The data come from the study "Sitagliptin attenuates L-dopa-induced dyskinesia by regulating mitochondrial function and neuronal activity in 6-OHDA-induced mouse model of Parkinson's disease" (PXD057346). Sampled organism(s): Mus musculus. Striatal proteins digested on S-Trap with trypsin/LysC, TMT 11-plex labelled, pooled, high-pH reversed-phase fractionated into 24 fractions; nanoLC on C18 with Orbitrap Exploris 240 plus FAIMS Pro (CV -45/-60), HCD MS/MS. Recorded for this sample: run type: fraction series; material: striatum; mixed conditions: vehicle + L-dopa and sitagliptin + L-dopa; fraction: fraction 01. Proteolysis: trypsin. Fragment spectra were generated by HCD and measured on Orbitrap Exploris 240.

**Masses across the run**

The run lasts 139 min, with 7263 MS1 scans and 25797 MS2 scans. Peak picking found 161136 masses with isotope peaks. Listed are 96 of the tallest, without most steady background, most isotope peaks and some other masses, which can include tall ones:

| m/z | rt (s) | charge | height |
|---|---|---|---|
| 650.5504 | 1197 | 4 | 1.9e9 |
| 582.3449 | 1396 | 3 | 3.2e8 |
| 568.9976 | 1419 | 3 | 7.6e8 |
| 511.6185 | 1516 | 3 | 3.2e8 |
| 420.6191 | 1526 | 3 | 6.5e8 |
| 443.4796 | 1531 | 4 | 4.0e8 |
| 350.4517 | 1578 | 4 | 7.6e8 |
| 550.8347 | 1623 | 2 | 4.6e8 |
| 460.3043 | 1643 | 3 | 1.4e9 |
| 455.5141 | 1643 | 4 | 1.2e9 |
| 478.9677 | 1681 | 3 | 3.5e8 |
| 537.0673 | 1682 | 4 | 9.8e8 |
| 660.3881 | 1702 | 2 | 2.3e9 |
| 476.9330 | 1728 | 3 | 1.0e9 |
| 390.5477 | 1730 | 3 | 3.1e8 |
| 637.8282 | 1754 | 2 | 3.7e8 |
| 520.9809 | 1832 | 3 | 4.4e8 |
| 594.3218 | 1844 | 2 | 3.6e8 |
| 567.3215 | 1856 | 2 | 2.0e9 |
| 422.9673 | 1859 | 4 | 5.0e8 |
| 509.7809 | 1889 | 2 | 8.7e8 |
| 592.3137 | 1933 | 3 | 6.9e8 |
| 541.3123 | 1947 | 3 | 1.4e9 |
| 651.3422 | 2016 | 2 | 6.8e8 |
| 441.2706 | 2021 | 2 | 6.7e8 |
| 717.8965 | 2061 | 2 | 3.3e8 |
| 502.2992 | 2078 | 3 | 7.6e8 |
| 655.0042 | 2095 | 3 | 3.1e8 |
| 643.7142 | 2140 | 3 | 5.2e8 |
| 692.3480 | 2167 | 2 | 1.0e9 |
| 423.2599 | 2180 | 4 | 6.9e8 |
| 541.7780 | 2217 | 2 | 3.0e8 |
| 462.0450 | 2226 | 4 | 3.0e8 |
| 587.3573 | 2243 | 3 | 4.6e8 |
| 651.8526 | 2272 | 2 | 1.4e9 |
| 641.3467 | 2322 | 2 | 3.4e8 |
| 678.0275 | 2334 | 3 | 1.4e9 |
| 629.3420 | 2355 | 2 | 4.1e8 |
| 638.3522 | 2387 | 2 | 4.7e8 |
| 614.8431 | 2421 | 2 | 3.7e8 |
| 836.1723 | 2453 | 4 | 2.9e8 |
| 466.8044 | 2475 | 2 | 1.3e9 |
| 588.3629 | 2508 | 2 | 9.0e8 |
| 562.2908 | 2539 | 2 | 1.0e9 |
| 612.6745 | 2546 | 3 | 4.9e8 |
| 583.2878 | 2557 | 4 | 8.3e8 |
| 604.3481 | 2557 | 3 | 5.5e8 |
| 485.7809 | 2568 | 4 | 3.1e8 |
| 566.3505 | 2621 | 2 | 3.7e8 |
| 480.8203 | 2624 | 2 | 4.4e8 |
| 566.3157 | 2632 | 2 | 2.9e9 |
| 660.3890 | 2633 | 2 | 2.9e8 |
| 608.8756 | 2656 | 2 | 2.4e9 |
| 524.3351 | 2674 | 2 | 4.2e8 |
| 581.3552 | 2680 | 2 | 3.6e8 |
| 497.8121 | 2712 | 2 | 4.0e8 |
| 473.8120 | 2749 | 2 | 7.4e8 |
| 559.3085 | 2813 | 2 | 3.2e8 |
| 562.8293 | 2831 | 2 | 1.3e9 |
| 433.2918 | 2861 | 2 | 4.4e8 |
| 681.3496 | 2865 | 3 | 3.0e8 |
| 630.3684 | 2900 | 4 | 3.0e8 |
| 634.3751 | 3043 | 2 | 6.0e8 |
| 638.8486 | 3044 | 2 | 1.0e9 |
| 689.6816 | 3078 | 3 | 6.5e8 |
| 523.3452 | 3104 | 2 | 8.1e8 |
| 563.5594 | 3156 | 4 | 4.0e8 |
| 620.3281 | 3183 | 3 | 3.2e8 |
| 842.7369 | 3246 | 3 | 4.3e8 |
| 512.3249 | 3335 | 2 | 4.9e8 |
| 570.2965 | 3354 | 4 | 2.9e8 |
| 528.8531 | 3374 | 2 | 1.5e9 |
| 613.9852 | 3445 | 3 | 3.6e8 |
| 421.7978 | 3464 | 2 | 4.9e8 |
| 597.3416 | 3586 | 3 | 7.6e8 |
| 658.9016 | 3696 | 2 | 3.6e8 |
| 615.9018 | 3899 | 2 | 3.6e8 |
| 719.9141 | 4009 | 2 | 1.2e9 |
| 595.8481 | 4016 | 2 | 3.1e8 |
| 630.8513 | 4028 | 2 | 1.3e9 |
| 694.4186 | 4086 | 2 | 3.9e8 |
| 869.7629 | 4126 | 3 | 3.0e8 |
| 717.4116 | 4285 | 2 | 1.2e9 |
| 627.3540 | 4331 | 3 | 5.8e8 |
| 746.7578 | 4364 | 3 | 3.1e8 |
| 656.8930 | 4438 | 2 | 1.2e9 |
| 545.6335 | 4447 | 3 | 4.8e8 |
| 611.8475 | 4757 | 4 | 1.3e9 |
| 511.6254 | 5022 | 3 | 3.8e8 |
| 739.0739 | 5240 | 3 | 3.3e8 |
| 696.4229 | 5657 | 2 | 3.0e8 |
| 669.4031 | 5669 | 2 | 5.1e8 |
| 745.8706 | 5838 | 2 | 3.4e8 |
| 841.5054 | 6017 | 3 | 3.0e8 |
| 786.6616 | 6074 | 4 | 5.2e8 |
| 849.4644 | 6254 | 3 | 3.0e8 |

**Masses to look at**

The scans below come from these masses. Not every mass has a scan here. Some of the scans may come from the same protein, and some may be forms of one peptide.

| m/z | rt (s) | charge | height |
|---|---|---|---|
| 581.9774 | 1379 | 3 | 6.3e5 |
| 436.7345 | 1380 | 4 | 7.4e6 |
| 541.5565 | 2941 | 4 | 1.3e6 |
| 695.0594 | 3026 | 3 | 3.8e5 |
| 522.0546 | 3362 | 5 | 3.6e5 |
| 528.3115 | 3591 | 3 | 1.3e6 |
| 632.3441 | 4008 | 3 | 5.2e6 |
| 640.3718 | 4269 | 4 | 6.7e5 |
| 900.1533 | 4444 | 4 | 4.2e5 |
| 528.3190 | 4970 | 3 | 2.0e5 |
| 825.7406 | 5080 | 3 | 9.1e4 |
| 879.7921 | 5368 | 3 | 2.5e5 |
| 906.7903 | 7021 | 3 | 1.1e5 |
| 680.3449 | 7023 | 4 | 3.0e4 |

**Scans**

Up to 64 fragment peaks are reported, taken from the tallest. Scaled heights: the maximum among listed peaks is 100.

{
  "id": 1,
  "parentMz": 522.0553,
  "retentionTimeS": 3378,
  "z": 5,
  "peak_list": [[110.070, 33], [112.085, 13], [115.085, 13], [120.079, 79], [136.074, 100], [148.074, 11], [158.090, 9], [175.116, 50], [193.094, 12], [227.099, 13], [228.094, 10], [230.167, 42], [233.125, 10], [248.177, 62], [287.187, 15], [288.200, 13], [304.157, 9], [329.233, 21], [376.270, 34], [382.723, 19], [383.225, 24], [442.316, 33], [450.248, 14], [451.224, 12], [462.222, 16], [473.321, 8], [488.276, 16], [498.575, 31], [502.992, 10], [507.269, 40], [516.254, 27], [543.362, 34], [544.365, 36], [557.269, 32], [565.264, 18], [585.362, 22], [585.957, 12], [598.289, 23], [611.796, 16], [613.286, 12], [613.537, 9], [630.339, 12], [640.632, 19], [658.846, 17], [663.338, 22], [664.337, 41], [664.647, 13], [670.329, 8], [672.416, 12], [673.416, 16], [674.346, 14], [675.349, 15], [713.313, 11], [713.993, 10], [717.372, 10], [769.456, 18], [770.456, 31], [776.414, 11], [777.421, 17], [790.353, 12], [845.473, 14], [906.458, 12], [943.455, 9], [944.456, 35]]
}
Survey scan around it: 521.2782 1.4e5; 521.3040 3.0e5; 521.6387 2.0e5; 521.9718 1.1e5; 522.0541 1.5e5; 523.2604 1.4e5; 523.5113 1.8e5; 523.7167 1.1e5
Ranked matches: {"[TMT6plex]-GYGYSRPPDRDFPRDFFER": "high"}
Source protein: Serine hydrolase BPHL (Bphl, Q8R164)
Peak identities:
mz,ion
136.074,imm. Y
120.079,imm. F
175.116,y1
230.167,cleaved tag
507.269,b3
557.269,y8(2+)
498.575,b11(3+)
598.289,y4
565.264,y13(3+)
611.796,b9(2+)
462.222,y10(3+)
287.187,b1
450.248,b2
112.085,imm. R-NH3
451.224,y3
790.353,y12-NH3(2+)
713.313,y5
158.090,y1-NH3
304.157,y2
670.329,b4

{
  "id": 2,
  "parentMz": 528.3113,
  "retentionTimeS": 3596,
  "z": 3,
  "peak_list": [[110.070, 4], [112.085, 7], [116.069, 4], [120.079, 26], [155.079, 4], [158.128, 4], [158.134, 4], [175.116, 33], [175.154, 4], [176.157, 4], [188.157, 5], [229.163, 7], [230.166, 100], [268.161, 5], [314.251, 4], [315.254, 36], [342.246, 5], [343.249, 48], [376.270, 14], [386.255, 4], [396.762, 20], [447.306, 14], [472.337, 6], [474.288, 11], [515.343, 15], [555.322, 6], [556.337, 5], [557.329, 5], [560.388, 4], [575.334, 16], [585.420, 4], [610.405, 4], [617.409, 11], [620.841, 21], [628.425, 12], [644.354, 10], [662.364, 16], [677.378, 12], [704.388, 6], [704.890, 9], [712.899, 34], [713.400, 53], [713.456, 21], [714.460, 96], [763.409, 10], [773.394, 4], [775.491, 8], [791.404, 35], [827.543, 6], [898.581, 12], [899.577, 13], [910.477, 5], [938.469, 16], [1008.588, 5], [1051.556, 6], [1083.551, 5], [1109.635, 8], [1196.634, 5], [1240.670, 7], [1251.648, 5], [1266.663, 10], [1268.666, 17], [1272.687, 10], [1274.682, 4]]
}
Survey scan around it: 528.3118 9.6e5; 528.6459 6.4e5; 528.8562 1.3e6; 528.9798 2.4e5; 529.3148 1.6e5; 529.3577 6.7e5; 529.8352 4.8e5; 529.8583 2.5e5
Ranked matches: {"[TMT6plex]-LMTSEFLK[TMT6plex]R": "high"}
Source protein: Microtubule-associated protein 9 (Map9, Q3TRR0)
Peak identities:
mz,ion
230.166,cleaved tag
343.249,b1
315.254,a1
791.404,b5
175.116,y1
120.079,imm. F
620.841,y8(2+)
396.762,y4(2+)
662.364,b4
938.469,b6
575.334,b3
515.343,y2-NH3
628.425,y3-NH3
474.288,b2
644.354,b4-H2O
763.409,a5
775.491,y4-NH3
1109.635,y7
1240.670,y8
112.085,imm. R-NH3
1051.556,b7
555.322,y7(2+)
1008.588,y6
910.477,a6
557.329,b3-H2O
773.394,b5-H2O

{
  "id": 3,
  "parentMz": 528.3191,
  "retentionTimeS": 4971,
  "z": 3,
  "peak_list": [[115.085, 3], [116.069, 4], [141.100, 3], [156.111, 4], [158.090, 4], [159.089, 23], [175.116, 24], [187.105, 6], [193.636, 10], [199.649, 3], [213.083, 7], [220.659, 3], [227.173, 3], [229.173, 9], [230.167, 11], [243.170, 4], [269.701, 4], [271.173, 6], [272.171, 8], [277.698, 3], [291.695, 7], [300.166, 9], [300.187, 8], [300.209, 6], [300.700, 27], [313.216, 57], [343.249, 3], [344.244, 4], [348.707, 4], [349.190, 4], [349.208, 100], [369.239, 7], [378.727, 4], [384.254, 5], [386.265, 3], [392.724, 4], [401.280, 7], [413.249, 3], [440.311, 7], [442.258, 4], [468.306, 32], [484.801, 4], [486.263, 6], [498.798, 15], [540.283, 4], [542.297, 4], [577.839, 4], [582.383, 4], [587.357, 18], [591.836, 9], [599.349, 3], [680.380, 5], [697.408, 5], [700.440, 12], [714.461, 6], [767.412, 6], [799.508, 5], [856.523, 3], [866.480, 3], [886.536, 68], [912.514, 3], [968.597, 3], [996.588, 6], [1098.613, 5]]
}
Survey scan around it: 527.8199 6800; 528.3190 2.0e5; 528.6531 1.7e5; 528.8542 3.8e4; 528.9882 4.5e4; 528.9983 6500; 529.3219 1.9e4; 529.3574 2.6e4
Ranked matches: {"[TMT6plex]-RVPN[Deamidated]SVLWLLR": "high"}
Source protein: UDP-N-acetylglucosamine--peptide N-acetylglucosaminyltransferase 110 kDa subunit (Ogt, Q8CGY8)
Peak identities:
mz,ion
349.208,b4(2+)
886.536,y7
468.306,b2-NH3
175.116,y1
159.089,imm. W
587.357,y4
498.798,b7(2+)
700.440,y5
230.167,cleaved tag
193.636,b1(2+)
300.166,int(LW)
591.836,b8(2+)
300.187,int(SVL)
272.171,int(LW-CO)
213.083,int(PN[Deamidated])
401.280,y3
291.695,b3(2+)
767.412,b5-NH3
271.173,y2-NH3
187.105,int(SV)
486.263,int(SVLW)
996.588,b7
1098.613,y9
697.408,b4
680.380,b4-NH3
384.254,y3-NH3
799.508,y6
582.383,b3
392.724,b5(2+)
243.170,b2(2+)
158.090,y1-NH3
442.258,b6(2+)
413.249,int(LWL)
386.265,b1
866.480,b6-NH3
599.349,y10(2+)
227.173,int(LL)
968.597,a7

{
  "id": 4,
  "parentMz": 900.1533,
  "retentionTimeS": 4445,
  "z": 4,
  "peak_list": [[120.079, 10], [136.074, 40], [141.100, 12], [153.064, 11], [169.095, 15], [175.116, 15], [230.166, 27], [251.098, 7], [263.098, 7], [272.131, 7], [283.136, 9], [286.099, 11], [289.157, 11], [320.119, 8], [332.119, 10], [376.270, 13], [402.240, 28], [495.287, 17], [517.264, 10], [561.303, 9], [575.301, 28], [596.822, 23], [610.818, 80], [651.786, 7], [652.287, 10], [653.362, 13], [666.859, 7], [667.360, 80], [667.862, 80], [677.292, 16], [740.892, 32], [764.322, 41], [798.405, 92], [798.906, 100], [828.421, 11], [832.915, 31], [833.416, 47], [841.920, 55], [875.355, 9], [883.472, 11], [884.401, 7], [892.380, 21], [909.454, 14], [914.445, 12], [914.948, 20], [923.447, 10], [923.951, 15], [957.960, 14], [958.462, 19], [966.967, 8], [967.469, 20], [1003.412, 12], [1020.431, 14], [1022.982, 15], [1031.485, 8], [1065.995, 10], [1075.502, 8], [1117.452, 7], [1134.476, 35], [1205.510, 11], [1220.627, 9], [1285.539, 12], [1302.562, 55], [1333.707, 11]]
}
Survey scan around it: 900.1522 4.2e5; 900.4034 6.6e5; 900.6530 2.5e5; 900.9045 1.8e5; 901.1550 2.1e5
Ranked matches: {"[TMT6plex]-SK[TMT6plex]WEC[Carbamidomethyl]AIFDSYSESM[Oxidation]PANQQSC[Carbamidomethyl]DLNR": "high"}
Source protein: RalBP1-associated Eps domain-containing protein 2 (Reps2, Q80XA6)
Peak identities:
mz,ion
798.906,b9(2+)+i
798.405,b9(2+)
667.862,b7(2+)+i
667.360,b7(2+)
610.818,b6(2+)
1302.562,y11
841.920,b10(2+)
833.416,b10-H2O(2+)+i
764.322,y6
136.074,imm. Y
1134.476,y9
740.892,b8(2+)
832.915,b10-H2O(2+)
575.301,b5(2+)
402.240,y3
230.166,cleaved tag
892.380,y7
914.948,b11-H2O(2+)+i
958.462,b12-H2O(2+)+i
495.287,b4(2+)
677.292,y5
169.095,int(PA)
923.951,b11(2+)+i
175.116,y1
1022.982,b13-NH3(2+)
957.960,b12-H2O(2+)
1020.431,y8
1003.412,y8-NH3
141.100,int(PA-CO)
914.445,b11-H2O(2+)
1285.539,y11-NH3
289.157,y2
1333.707,b7
1205.510,y10
1065.995,b14-H2O(2+)
923.447,b11(2+)
652.287,y11(2+)+i
517.264,y4
120.079,imm. F
332.119,int(SM[Oxidation]P)
283.136,int(PAN)
1220.627,b6
875.355,y7-NH3
966.967,b12(2+)
1031.485,b13(2+)
1117.452,y9-NH3
651.786,y11(2+)
272.131,y2-NH3
251.098,int(SY)
263.098,int(FD)

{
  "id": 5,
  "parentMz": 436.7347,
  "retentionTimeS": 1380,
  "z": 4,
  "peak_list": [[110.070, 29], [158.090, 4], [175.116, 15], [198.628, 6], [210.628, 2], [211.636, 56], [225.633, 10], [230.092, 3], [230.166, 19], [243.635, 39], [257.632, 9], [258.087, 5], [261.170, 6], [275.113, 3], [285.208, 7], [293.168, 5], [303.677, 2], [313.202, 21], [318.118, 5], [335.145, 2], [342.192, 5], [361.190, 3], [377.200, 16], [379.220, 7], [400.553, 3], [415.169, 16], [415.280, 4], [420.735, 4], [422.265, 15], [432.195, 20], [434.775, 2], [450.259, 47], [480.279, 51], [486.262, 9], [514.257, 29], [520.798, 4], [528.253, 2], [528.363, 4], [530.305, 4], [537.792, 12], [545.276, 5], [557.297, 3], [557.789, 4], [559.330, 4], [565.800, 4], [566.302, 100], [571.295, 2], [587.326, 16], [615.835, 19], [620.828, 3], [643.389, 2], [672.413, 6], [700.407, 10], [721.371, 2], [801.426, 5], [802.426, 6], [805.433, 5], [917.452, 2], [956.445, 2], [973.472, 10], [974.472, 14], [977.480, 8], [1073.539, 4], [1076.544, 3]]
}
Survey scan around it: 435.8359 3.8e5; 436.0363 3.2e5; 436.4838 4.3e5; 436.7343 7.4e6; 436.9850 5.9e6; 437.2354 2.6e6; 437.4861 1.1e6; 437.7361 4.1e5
Ranked matches: {"[TMT6plex]-M[Oxidation]HVGDGK[TMT6plex]LPC[Carbamidomethyl]R": "high"}
Source protein: Metabotropic glutamate receptor 1 (Grm1, P97772)
Peak identities:
mz,ion
566.302,y8(2+)
480.279,y6(2+)
450.259,b2-CH4SO
514.257,b2
110.070,imm. H
432.195,y3
230.166,cleaved tag
615.835,y9(2+)
377.200,b1
587.326,int(GDGK[TMT6plex])
415.169,y3-NH3
175.116,y1
537.792,y7(2+)
257.632,b2(2+)
486.262,a2
545.276,y4
318.118,y2-NH3
258.087,int(PC[Carbamidomethyl])
528.363,int(GK[TMT6plex]L)
530.305,int(DGK[TMT6plex])
420.735,precursor-CH4SO(4+)
557.789,y8-NH3(2+)
415.280,int(GK[TMT6plex])
158.090,y1-NH3
230.092,int(PC[Carbamidomethyl]-CO)
557.297,y8-H2O(2+)
400.553,b7(3+)
528.253,y4-NH3
643.389,int(DGK[TMT6plex]L)
335.145,y2
721.371,b5-CH4SO

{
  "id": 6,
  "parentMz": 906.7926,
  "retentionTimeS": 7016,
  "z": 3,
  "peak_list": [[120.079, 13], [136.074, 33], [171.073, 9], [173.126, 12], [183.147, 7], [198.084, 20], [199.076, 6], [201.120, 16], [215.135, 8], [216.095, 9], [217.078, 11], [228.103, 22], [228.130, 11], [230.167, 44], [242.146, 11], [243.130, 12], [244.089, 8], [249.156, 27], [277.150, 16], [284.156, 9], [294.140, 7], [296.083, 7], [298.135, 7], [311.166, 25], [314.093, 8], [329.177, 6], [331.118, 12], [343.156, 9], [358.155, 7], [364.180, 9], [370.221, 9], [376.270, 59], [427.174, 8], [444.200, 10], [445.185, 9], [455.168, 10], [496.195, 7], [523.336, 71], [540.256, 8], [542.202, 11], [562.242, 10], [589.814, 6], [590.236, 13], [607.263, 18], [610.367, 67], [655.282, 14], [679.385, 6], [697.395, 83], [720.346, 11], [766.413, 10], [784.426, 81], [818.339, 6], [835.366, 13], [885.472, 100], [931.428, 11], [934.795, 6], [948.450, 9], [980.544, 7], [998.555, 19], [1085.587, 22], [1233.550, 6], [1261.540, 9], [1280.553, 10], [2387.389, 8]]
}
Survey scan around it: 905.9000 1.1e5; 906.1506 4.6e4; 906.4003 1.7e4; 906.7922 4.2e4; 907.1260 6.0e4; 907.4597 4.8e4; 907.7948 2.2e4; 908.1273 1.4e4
Ranked matches: {"IYSENLDLEDSLLQSLTSSSFK[TMT6plex]": "high"}
Source protein: Microtubule-associated protein 9 (Map9, Q3TRR0)
Peak identities:
mz,ion
885.472,y6
697.395,y4
784.426,y5
523.336,y2
610.367,y3
376.270,y1
230.167,cleaved tag
136.074,imm. Y
249.156,a2
311.166,int(LQS-H2O)
1085.587,y8
198.084,int(QS-H2O)
998.555,y7
607.263,b5
277.150,b2
201.120,int(SL)
120.079,imm. F
835.366,b7
590.236,b5-NH3
243.130,int(LE)
331.118,int(SEN)
173.126,int(SL-CO)
720.346,b6
242.146,int(LQ)
217.078,int(SE)
931.428,b8-NH3
228.130,int(NL)
766.413,y5-H2O
444.200,int(SENL)
216.095,int(QS)
343.156,int(NLD)
1261.540,b11-H2O
364.180,b3
948.450,b8
445.185,int(LEDS)
215.135,int(LT)
244.089,int(EN)
358.155,int(DLE)
980.544,y7-H2O
679.385,y4-H2O
329.177,int(LQS)
818.339,b7-NH3

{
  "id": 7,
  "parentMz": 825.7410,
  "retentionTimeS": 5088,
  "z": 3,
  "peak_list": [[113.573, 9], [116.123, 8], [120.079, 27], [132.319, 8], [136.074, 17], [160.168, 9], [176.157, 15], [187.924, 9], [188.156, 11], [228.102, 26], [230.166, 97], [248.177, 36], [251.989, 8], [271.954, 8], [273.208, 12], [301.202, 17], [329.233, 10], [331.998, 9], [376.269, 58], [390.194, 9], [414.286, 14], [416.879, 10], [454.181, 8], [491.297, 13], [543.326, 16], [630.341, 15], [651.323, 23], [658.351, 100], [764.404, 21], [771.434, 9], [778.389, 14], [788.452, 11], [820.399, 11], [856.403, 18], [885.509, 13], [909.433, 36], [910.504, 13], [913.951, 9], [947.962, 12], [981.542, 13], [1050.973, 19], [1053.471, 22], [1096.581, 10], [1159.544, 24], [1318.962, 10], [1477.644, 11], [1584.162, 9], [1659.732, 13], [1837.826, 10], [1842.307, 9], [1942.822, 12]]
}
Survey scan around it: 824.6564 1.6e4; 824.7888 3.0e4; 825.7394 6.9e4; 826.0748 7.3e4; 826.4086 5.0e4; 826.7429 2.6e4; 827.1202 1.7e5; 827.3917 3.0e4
Ranked matches: {"[TMT6plex]-ALEDLRANFYC[Carbamidomethyl]ELC[Carbamidomethyl]DK[TMT6plex]": "high"}
Source protein: G patch domain-containing protein 8 (Gpatch8, A2A6A1)
Peak identities:
mz,ion
658.351,b4
230.166,cleaved tag
376.269,y1
909.433,y12(2+)
120.079,imm. F
651.323,y3
1053.471,y6
764.404,y4
856.403,b12(2+)
136.074,imm. Y
301.202,b1
543.326,b3
630.341,b9(2+)
414.286,b2
491.297,y2
981.542,b7-NH3
910.504,b6-NH3
273.208,a1
1477.644,y9
771.434,b5

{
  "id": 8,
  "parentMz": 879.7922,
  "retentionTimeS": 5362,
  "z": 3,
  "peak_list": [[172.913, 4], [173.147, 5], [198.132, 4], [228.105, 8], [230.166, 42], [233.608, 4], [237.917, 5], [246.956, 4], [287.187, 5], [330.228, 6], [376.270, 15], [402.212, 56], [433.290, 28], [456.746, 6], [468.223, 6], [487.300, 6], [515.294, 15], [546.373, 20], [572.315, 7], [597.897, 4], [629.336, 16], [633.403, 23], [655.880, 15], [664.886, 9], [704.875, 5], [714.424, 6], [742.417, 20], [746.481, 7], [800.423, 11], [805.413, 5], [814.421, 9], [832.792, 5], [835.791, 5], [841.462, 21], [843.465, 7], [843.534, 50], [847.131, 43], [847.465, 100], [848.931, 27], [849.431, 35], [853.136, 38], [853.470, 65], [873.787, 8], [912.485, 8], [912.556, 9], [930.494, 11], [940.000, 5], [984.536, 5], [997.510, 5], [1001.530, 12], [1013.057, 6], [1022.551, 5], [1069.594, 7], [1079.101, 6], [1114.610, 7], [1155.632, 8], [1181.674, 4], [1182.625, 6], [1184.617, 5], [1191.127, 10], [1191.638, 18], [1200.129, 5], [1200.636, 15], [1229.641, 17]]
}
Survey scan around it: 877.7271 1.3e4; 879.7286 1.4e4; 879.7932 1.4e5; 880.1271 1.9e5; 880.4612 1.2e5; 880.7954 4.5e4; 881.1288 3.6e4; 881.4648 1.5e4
Ranked matches: not identified

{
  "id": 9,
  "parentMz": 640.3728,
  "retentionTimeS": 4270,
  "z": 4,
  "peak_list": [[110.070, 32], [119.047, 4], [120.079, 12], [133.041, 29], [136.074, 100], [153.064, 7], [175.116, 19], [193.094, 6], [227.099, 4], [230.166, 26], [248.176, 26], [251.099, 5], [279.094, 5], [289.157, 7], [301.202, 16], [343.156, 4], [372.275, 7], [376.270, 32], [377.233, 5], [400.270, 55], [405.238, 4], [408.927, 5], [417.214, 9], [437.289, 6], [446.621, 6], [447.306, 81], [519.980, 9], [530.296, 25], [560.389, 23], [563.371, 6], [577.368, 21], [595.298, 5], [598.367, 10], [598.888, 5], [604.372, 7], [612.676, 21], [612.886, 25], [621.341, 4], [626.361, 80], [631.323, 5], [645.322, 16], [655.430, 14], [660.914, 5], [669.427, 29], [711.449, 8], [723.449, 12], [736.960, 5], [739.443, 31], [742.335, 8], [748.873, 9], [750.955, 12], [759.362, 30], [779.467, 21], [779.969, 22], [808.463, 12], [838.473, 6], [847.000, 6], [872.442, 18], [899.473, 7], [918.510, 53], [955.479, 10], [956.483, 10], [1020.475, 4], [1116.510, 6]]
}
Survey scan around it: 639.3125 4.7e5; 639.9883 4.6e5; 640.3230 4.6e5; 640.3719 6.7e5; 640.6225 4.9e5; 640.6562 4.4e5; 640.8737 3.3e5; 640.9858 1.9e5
Ranked matches: {"[TMT6plex]-ARK[TMT6plex]PLEALYGYDYLAK[TMT6plex]": "high"}
Source protein: Serine hydrolase BPHL (Bphl, Q8R164)
Peak identities:
mz,ion
136.074,imm. Y
447.306,y2
918.510,b12(2+)
376.270,y1
669.427,b8(2+)
230.166,cleaved tag
612.886,b7(2+)
560.389,y3
779.969,b10(2+)+i
612.676,b12(3+)
779.467,b10(2+)
577.368,b6(2+)
301.202,b1
723.449,y4
750.955,b9(2+)
519.980,b10(3+)
604.372,b7-NH3(2+)
838.473,y5
446.621,b8(3+)
408.927,b7(3+)
251.099,int(YD-CO)
660.914,b8-NH3(2+)
279.094,int(YD)
Likely co-fragmented peptide: [TMT6plex]-AVPELC[Carbamidomethyl]M[Oxidation]LNDLQNR (3+), giving y1 175.116, y2 289.157, b2 400.270, y3 417.214, y4 530.296, b4 626.361, y5 645.322, b5 739.443, y6 759.362, y7 872.442, b6 899.473

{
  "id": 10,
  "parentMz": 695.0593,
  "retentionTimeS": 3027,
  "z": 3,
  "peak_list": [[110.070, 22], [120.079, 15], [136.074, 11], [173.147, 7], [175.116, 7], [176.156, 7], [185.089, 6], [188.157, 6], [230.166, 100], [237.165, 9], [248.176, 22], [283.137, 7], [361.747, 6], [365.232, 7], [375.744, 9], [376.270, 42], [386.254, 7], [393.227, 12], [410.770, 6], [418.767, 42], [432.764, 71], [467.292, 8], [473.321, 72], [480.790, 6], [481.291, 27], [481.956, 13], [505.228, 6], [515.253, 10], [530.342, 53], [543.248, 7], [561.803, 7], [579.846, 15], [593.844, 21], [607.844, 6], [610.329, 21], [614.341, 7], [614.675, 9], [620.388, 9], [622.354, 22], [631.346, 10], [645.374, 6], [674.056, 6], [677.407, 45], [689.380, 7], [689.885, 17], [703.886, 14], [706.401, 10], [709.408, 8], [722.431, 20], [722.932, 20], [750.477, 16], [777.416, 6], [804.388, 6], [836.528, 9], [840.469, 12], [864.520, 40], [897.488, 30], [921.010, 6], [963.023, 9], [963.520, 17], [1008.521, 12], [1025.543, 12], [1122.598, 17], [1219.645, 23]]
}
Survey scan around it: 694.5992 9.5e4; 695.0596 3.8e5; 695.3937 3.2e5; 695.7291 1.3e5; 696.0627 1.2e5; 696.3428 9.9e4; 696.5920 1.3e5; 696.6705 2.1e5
Ranked matches: {"[TMT6plex]-YK[TMT6plex]NPPQGYFGPK[TMT6plex]": "high"}
Source protein: G patch domain-containing protein 8 (Gpatch8, A2A6A1)
Peak identities:
mz,ion
230.166,cleaved tag
473.321,y2
432.764,b3(2+)
530.342,y3
677.407,y4
376.270,y1
864.520,b3
897.488,y6
481.291,b4(2+)
1219.645,y9
622.354,b7(2+)
593.844,b6(2+)
610.329,y9(2+)
1122.598,y8
750.477,b2
120.079,imm. F
703.886,b8(2+)
1008.521,y7-NH3
840.469,y5
393.227,b1
1025.543,y7
136.074,imm. Y
375.744,b2(2+)
836.528,a3
237.165,y2(2+)
283.137,int(PQG)
561.803,y8(2+)
543.248,int(PPQGY)
689.380,precursor-NH3(3+)
365.232,a1
777.416,b9(2+)

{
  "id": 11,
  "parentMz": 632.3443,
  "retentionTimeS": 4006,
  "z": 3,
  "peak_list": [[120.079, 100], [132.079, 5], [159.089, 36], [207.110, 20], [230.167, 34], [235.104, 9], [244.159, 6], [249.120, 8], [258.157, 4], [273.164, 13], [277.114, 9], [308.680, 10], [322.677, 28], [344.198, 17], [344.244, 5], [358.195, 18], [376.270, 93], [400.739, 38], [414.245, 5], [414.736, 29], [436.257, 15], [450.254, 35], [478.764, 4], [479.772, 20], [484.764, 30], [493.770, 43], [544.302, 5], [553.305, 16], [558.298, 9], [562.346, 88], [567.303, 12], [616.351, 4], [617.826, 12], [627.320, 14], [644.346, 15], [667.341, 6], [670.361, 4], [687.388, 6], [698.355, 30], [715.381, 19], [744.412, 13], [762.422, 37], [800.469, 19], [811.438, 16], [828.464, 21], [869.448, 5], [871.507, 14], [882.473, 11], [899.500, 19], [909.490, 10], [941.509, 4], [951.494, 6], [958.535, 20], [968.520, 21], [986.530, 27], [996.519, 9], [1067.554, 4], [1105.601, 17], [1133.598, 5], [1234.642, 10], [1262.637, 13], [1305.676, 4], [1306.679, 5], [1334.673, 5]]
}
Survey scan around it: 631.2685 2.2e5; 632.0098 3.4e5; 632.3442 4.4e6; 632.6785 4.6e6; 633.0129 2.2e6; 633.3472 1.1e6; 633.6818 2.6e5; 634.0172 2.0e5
Ranked matches: {"[TMT6plex]-REEALASFEAWK[TMT6plex]": "high"}
Source protein: Microtubule-associated protein 9 (Map9, Q3TRR0)
Peak identities:
mz,ion
120.079,imm. F
376.270,y1
562.346,y2
493.770,b7(2+)
762.422,y4
159.089,imm. W
450.254,b6(2+)
230.167,cleaved tag
698.355,b4-NH3
484.764,b7-H2O(2+)
414.736,b5(2+)
322.677,b3(2+)
986.530,b7
828.464,b5
968.520,b7-H2O
958.535,a7
207.110,int(SF-CO)
715.381,b4
899.500,b6
800.469,a5
358.195,b4(2+)
1105.601,a8
811.438,b5-NH3
644.346,b3
627.320,b3-NH3
871.507,a6
273.164,y2-NH3(2+)
1262.637,b9
744.412,y4-H2O
617.826,y9-NH3(2+)
567.303,b8(2+)
882.473,b6-NH3
308.680,y3-NH3(2+)
1234.642,y9-NH3
909.490,y5
558.298,b8-H2O(2+)
996.519,y6
235.104,int(SF)
277.114,int(FE)
249.120,int(FE-CO)
667.341,b10(2+)
687.388,a4
1133.598,b8
1067.554,y7
616.351,a3
258.157,b2(2+)

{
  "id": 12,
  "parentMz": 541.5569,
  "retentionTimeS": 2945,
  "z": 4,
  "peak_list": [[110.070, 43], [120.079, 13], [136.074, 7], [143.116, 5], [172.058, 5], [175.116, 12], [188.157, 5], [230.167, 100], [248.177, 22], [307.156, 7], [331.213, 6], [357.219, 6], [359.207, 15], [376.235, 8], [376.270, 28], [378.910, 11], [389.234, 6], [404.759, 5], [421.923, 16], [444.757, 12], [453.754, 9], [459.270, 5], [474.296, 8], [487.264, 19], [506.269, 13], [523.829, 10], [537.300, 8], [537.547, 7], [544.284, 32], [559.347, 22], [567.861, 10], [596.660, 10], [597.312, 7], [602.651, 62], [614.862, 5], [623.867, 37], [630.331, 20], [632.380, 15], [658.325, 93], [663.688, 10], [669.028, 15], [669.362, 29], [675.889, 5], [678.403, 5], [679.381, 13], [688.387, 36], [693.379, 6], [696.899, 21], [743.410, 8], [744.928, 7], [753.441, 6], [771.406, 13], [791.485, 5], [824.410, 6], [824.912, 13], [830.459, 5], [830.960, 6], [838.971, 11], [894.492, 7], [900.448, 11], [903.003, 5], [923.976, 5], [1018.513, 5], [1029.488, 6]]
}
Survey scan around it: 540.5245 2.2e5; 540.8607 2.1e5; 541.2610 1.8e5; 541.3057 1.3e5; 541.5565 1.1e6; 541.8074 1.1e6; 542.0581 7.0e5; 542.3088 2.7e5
Ranked matches: {"[TMT6plex]-EQGNIEEAVRLYRK[TMT6plex]": "high"}
Source protein: UDP-N-acetylglucosamine--peptide N-acetylglucosaminyltransferase 110 kDa subunit (Ogt, Q8CGY8)
Peak identities:
mz,ion
230.167,cleaved tag
658.325,b4
623.867,y8-NH3(2+)
688.387,y9-NH3(2+)
544.284,b3
376.270,y1
559.347,y7-NH3(2+)
696.899,y9(2+)
630.331,a4
487.264,b2
421.923,y8(3+)
359.207,b1
632.380,y8(2+)
771.406,b5
838.971,y12(2+)
900.448,b6
378.910,y7(3+)
567.861,y7(2+)
523.829,y6-NH3(2+)
474.296,y5-NH3(2+)
537.300,precursor-NH3(4+)
743.410,a5
136.074,imm. Y
537.547,precursor-NH3(4+)+i
744.928,y10-NH3(2+)
894.492,y13-NH3(2+)
830.960,y12-NH3(2+)+i
1029.488,b7
331.213,a1
753.441,y10(2+)
678.403,y3-NH3
903.003,y13(2+)
459.270,a2
791.485,y4-NH3
404.759,y4(2+)
830.459,y12-NH3(2+)

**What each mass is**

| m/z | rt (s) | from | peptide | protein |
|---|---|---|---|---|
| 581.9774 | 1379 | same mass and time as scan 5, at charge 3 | [TMT6plex]-M[Oxidation]HVGDGK[TMT6plex]LPC[Carbamidomethyl]R | Grm1 |
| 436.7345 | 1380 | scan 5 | [TMT6plex]-M[Oxidation]HVGDGK[TMT6plex]LPC[Carbamidomethyl]R | Grm1 |
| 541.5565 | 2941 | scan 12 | [TMT6plex]-EQGNIEEAVRLYRK[TMT6plex] | Ogt |
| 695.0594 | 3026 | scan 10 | [TMT6plex]-YK[TMT6plex]NPPQGYFGPK[TMT6plex] | Gpatch8 |
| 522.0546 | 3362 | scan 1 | [TMT6plex]-GYGYSRPPDRDFPRDFFER | Bphl |
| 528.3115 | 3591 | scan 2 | [TMT6plex]-LMTSEFLK[TMT6plex]R | Map9 |
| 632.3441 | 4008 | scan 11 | [TMT6plex]-REEALASFEAWK[TMT6plex] | Map9 |
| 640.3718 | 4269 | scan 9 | [TMT6plex]-ARK[TMT6plex]PLEALYGYDYLAK[TMT6plex] | Bphl |
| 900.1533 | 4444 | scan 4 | [TMT6plex]-SK[TMT6plex]WEC[Carbamidomethyl]AIFDSYSESM[Oxidation]PANQQSC[Carbamidomethyl]DLNR | Reps2 |
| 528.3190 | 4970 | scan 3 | [TMT6plex]-RVPN[Deamidated]SVLWLLR | Ogt |
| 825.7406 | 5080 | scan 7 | [TMT6plex]-ALEDLRANFYC[Carbamidomethyl]ELC[Carbamidomethyl]DK[TMT6plex] | Gpatch8 |
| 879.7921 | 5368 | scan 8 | not assigned | - |
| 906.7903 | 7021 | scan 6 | IYSENLDLEDSLLQSLTSSSFK[TMT6plex] | Map9 |
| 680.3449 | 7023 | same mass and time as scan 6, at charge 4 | IYSENLDLEDSLLQSLTSSSFK[TMT6plex] | Map9 |

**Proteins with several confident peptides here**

- Scans 1 and 9: 2 peptides of Serine hydrolase BPHL (Bphl, Q8R164). These scans cover residues 98-116 and 189-204 of its 291 residues.
- Scans 2, 6 and 11: 3 peptides of Microtubule-associated protein 9 (Map9, Q3TRR0). These scans cover residues 228-249, 374-382 and 465-476 of its 646 residues.
- Scans 3 and 12: 2 peptides of UDP-N-acetylglucosamine--peptide N-acetylglucosaminyltransferase 110 kDa subunit (Ogt, Q8CGY8). These scans cover residues 339-352 and 867-877 of its 1046 residues.
- Scans 7 and 10: 2 peptides of G patch domain-containing protein 8 (Gpatch8, A2A6A1). These scans cover residues 128-143 and 1127-1138 of its 1505 residues.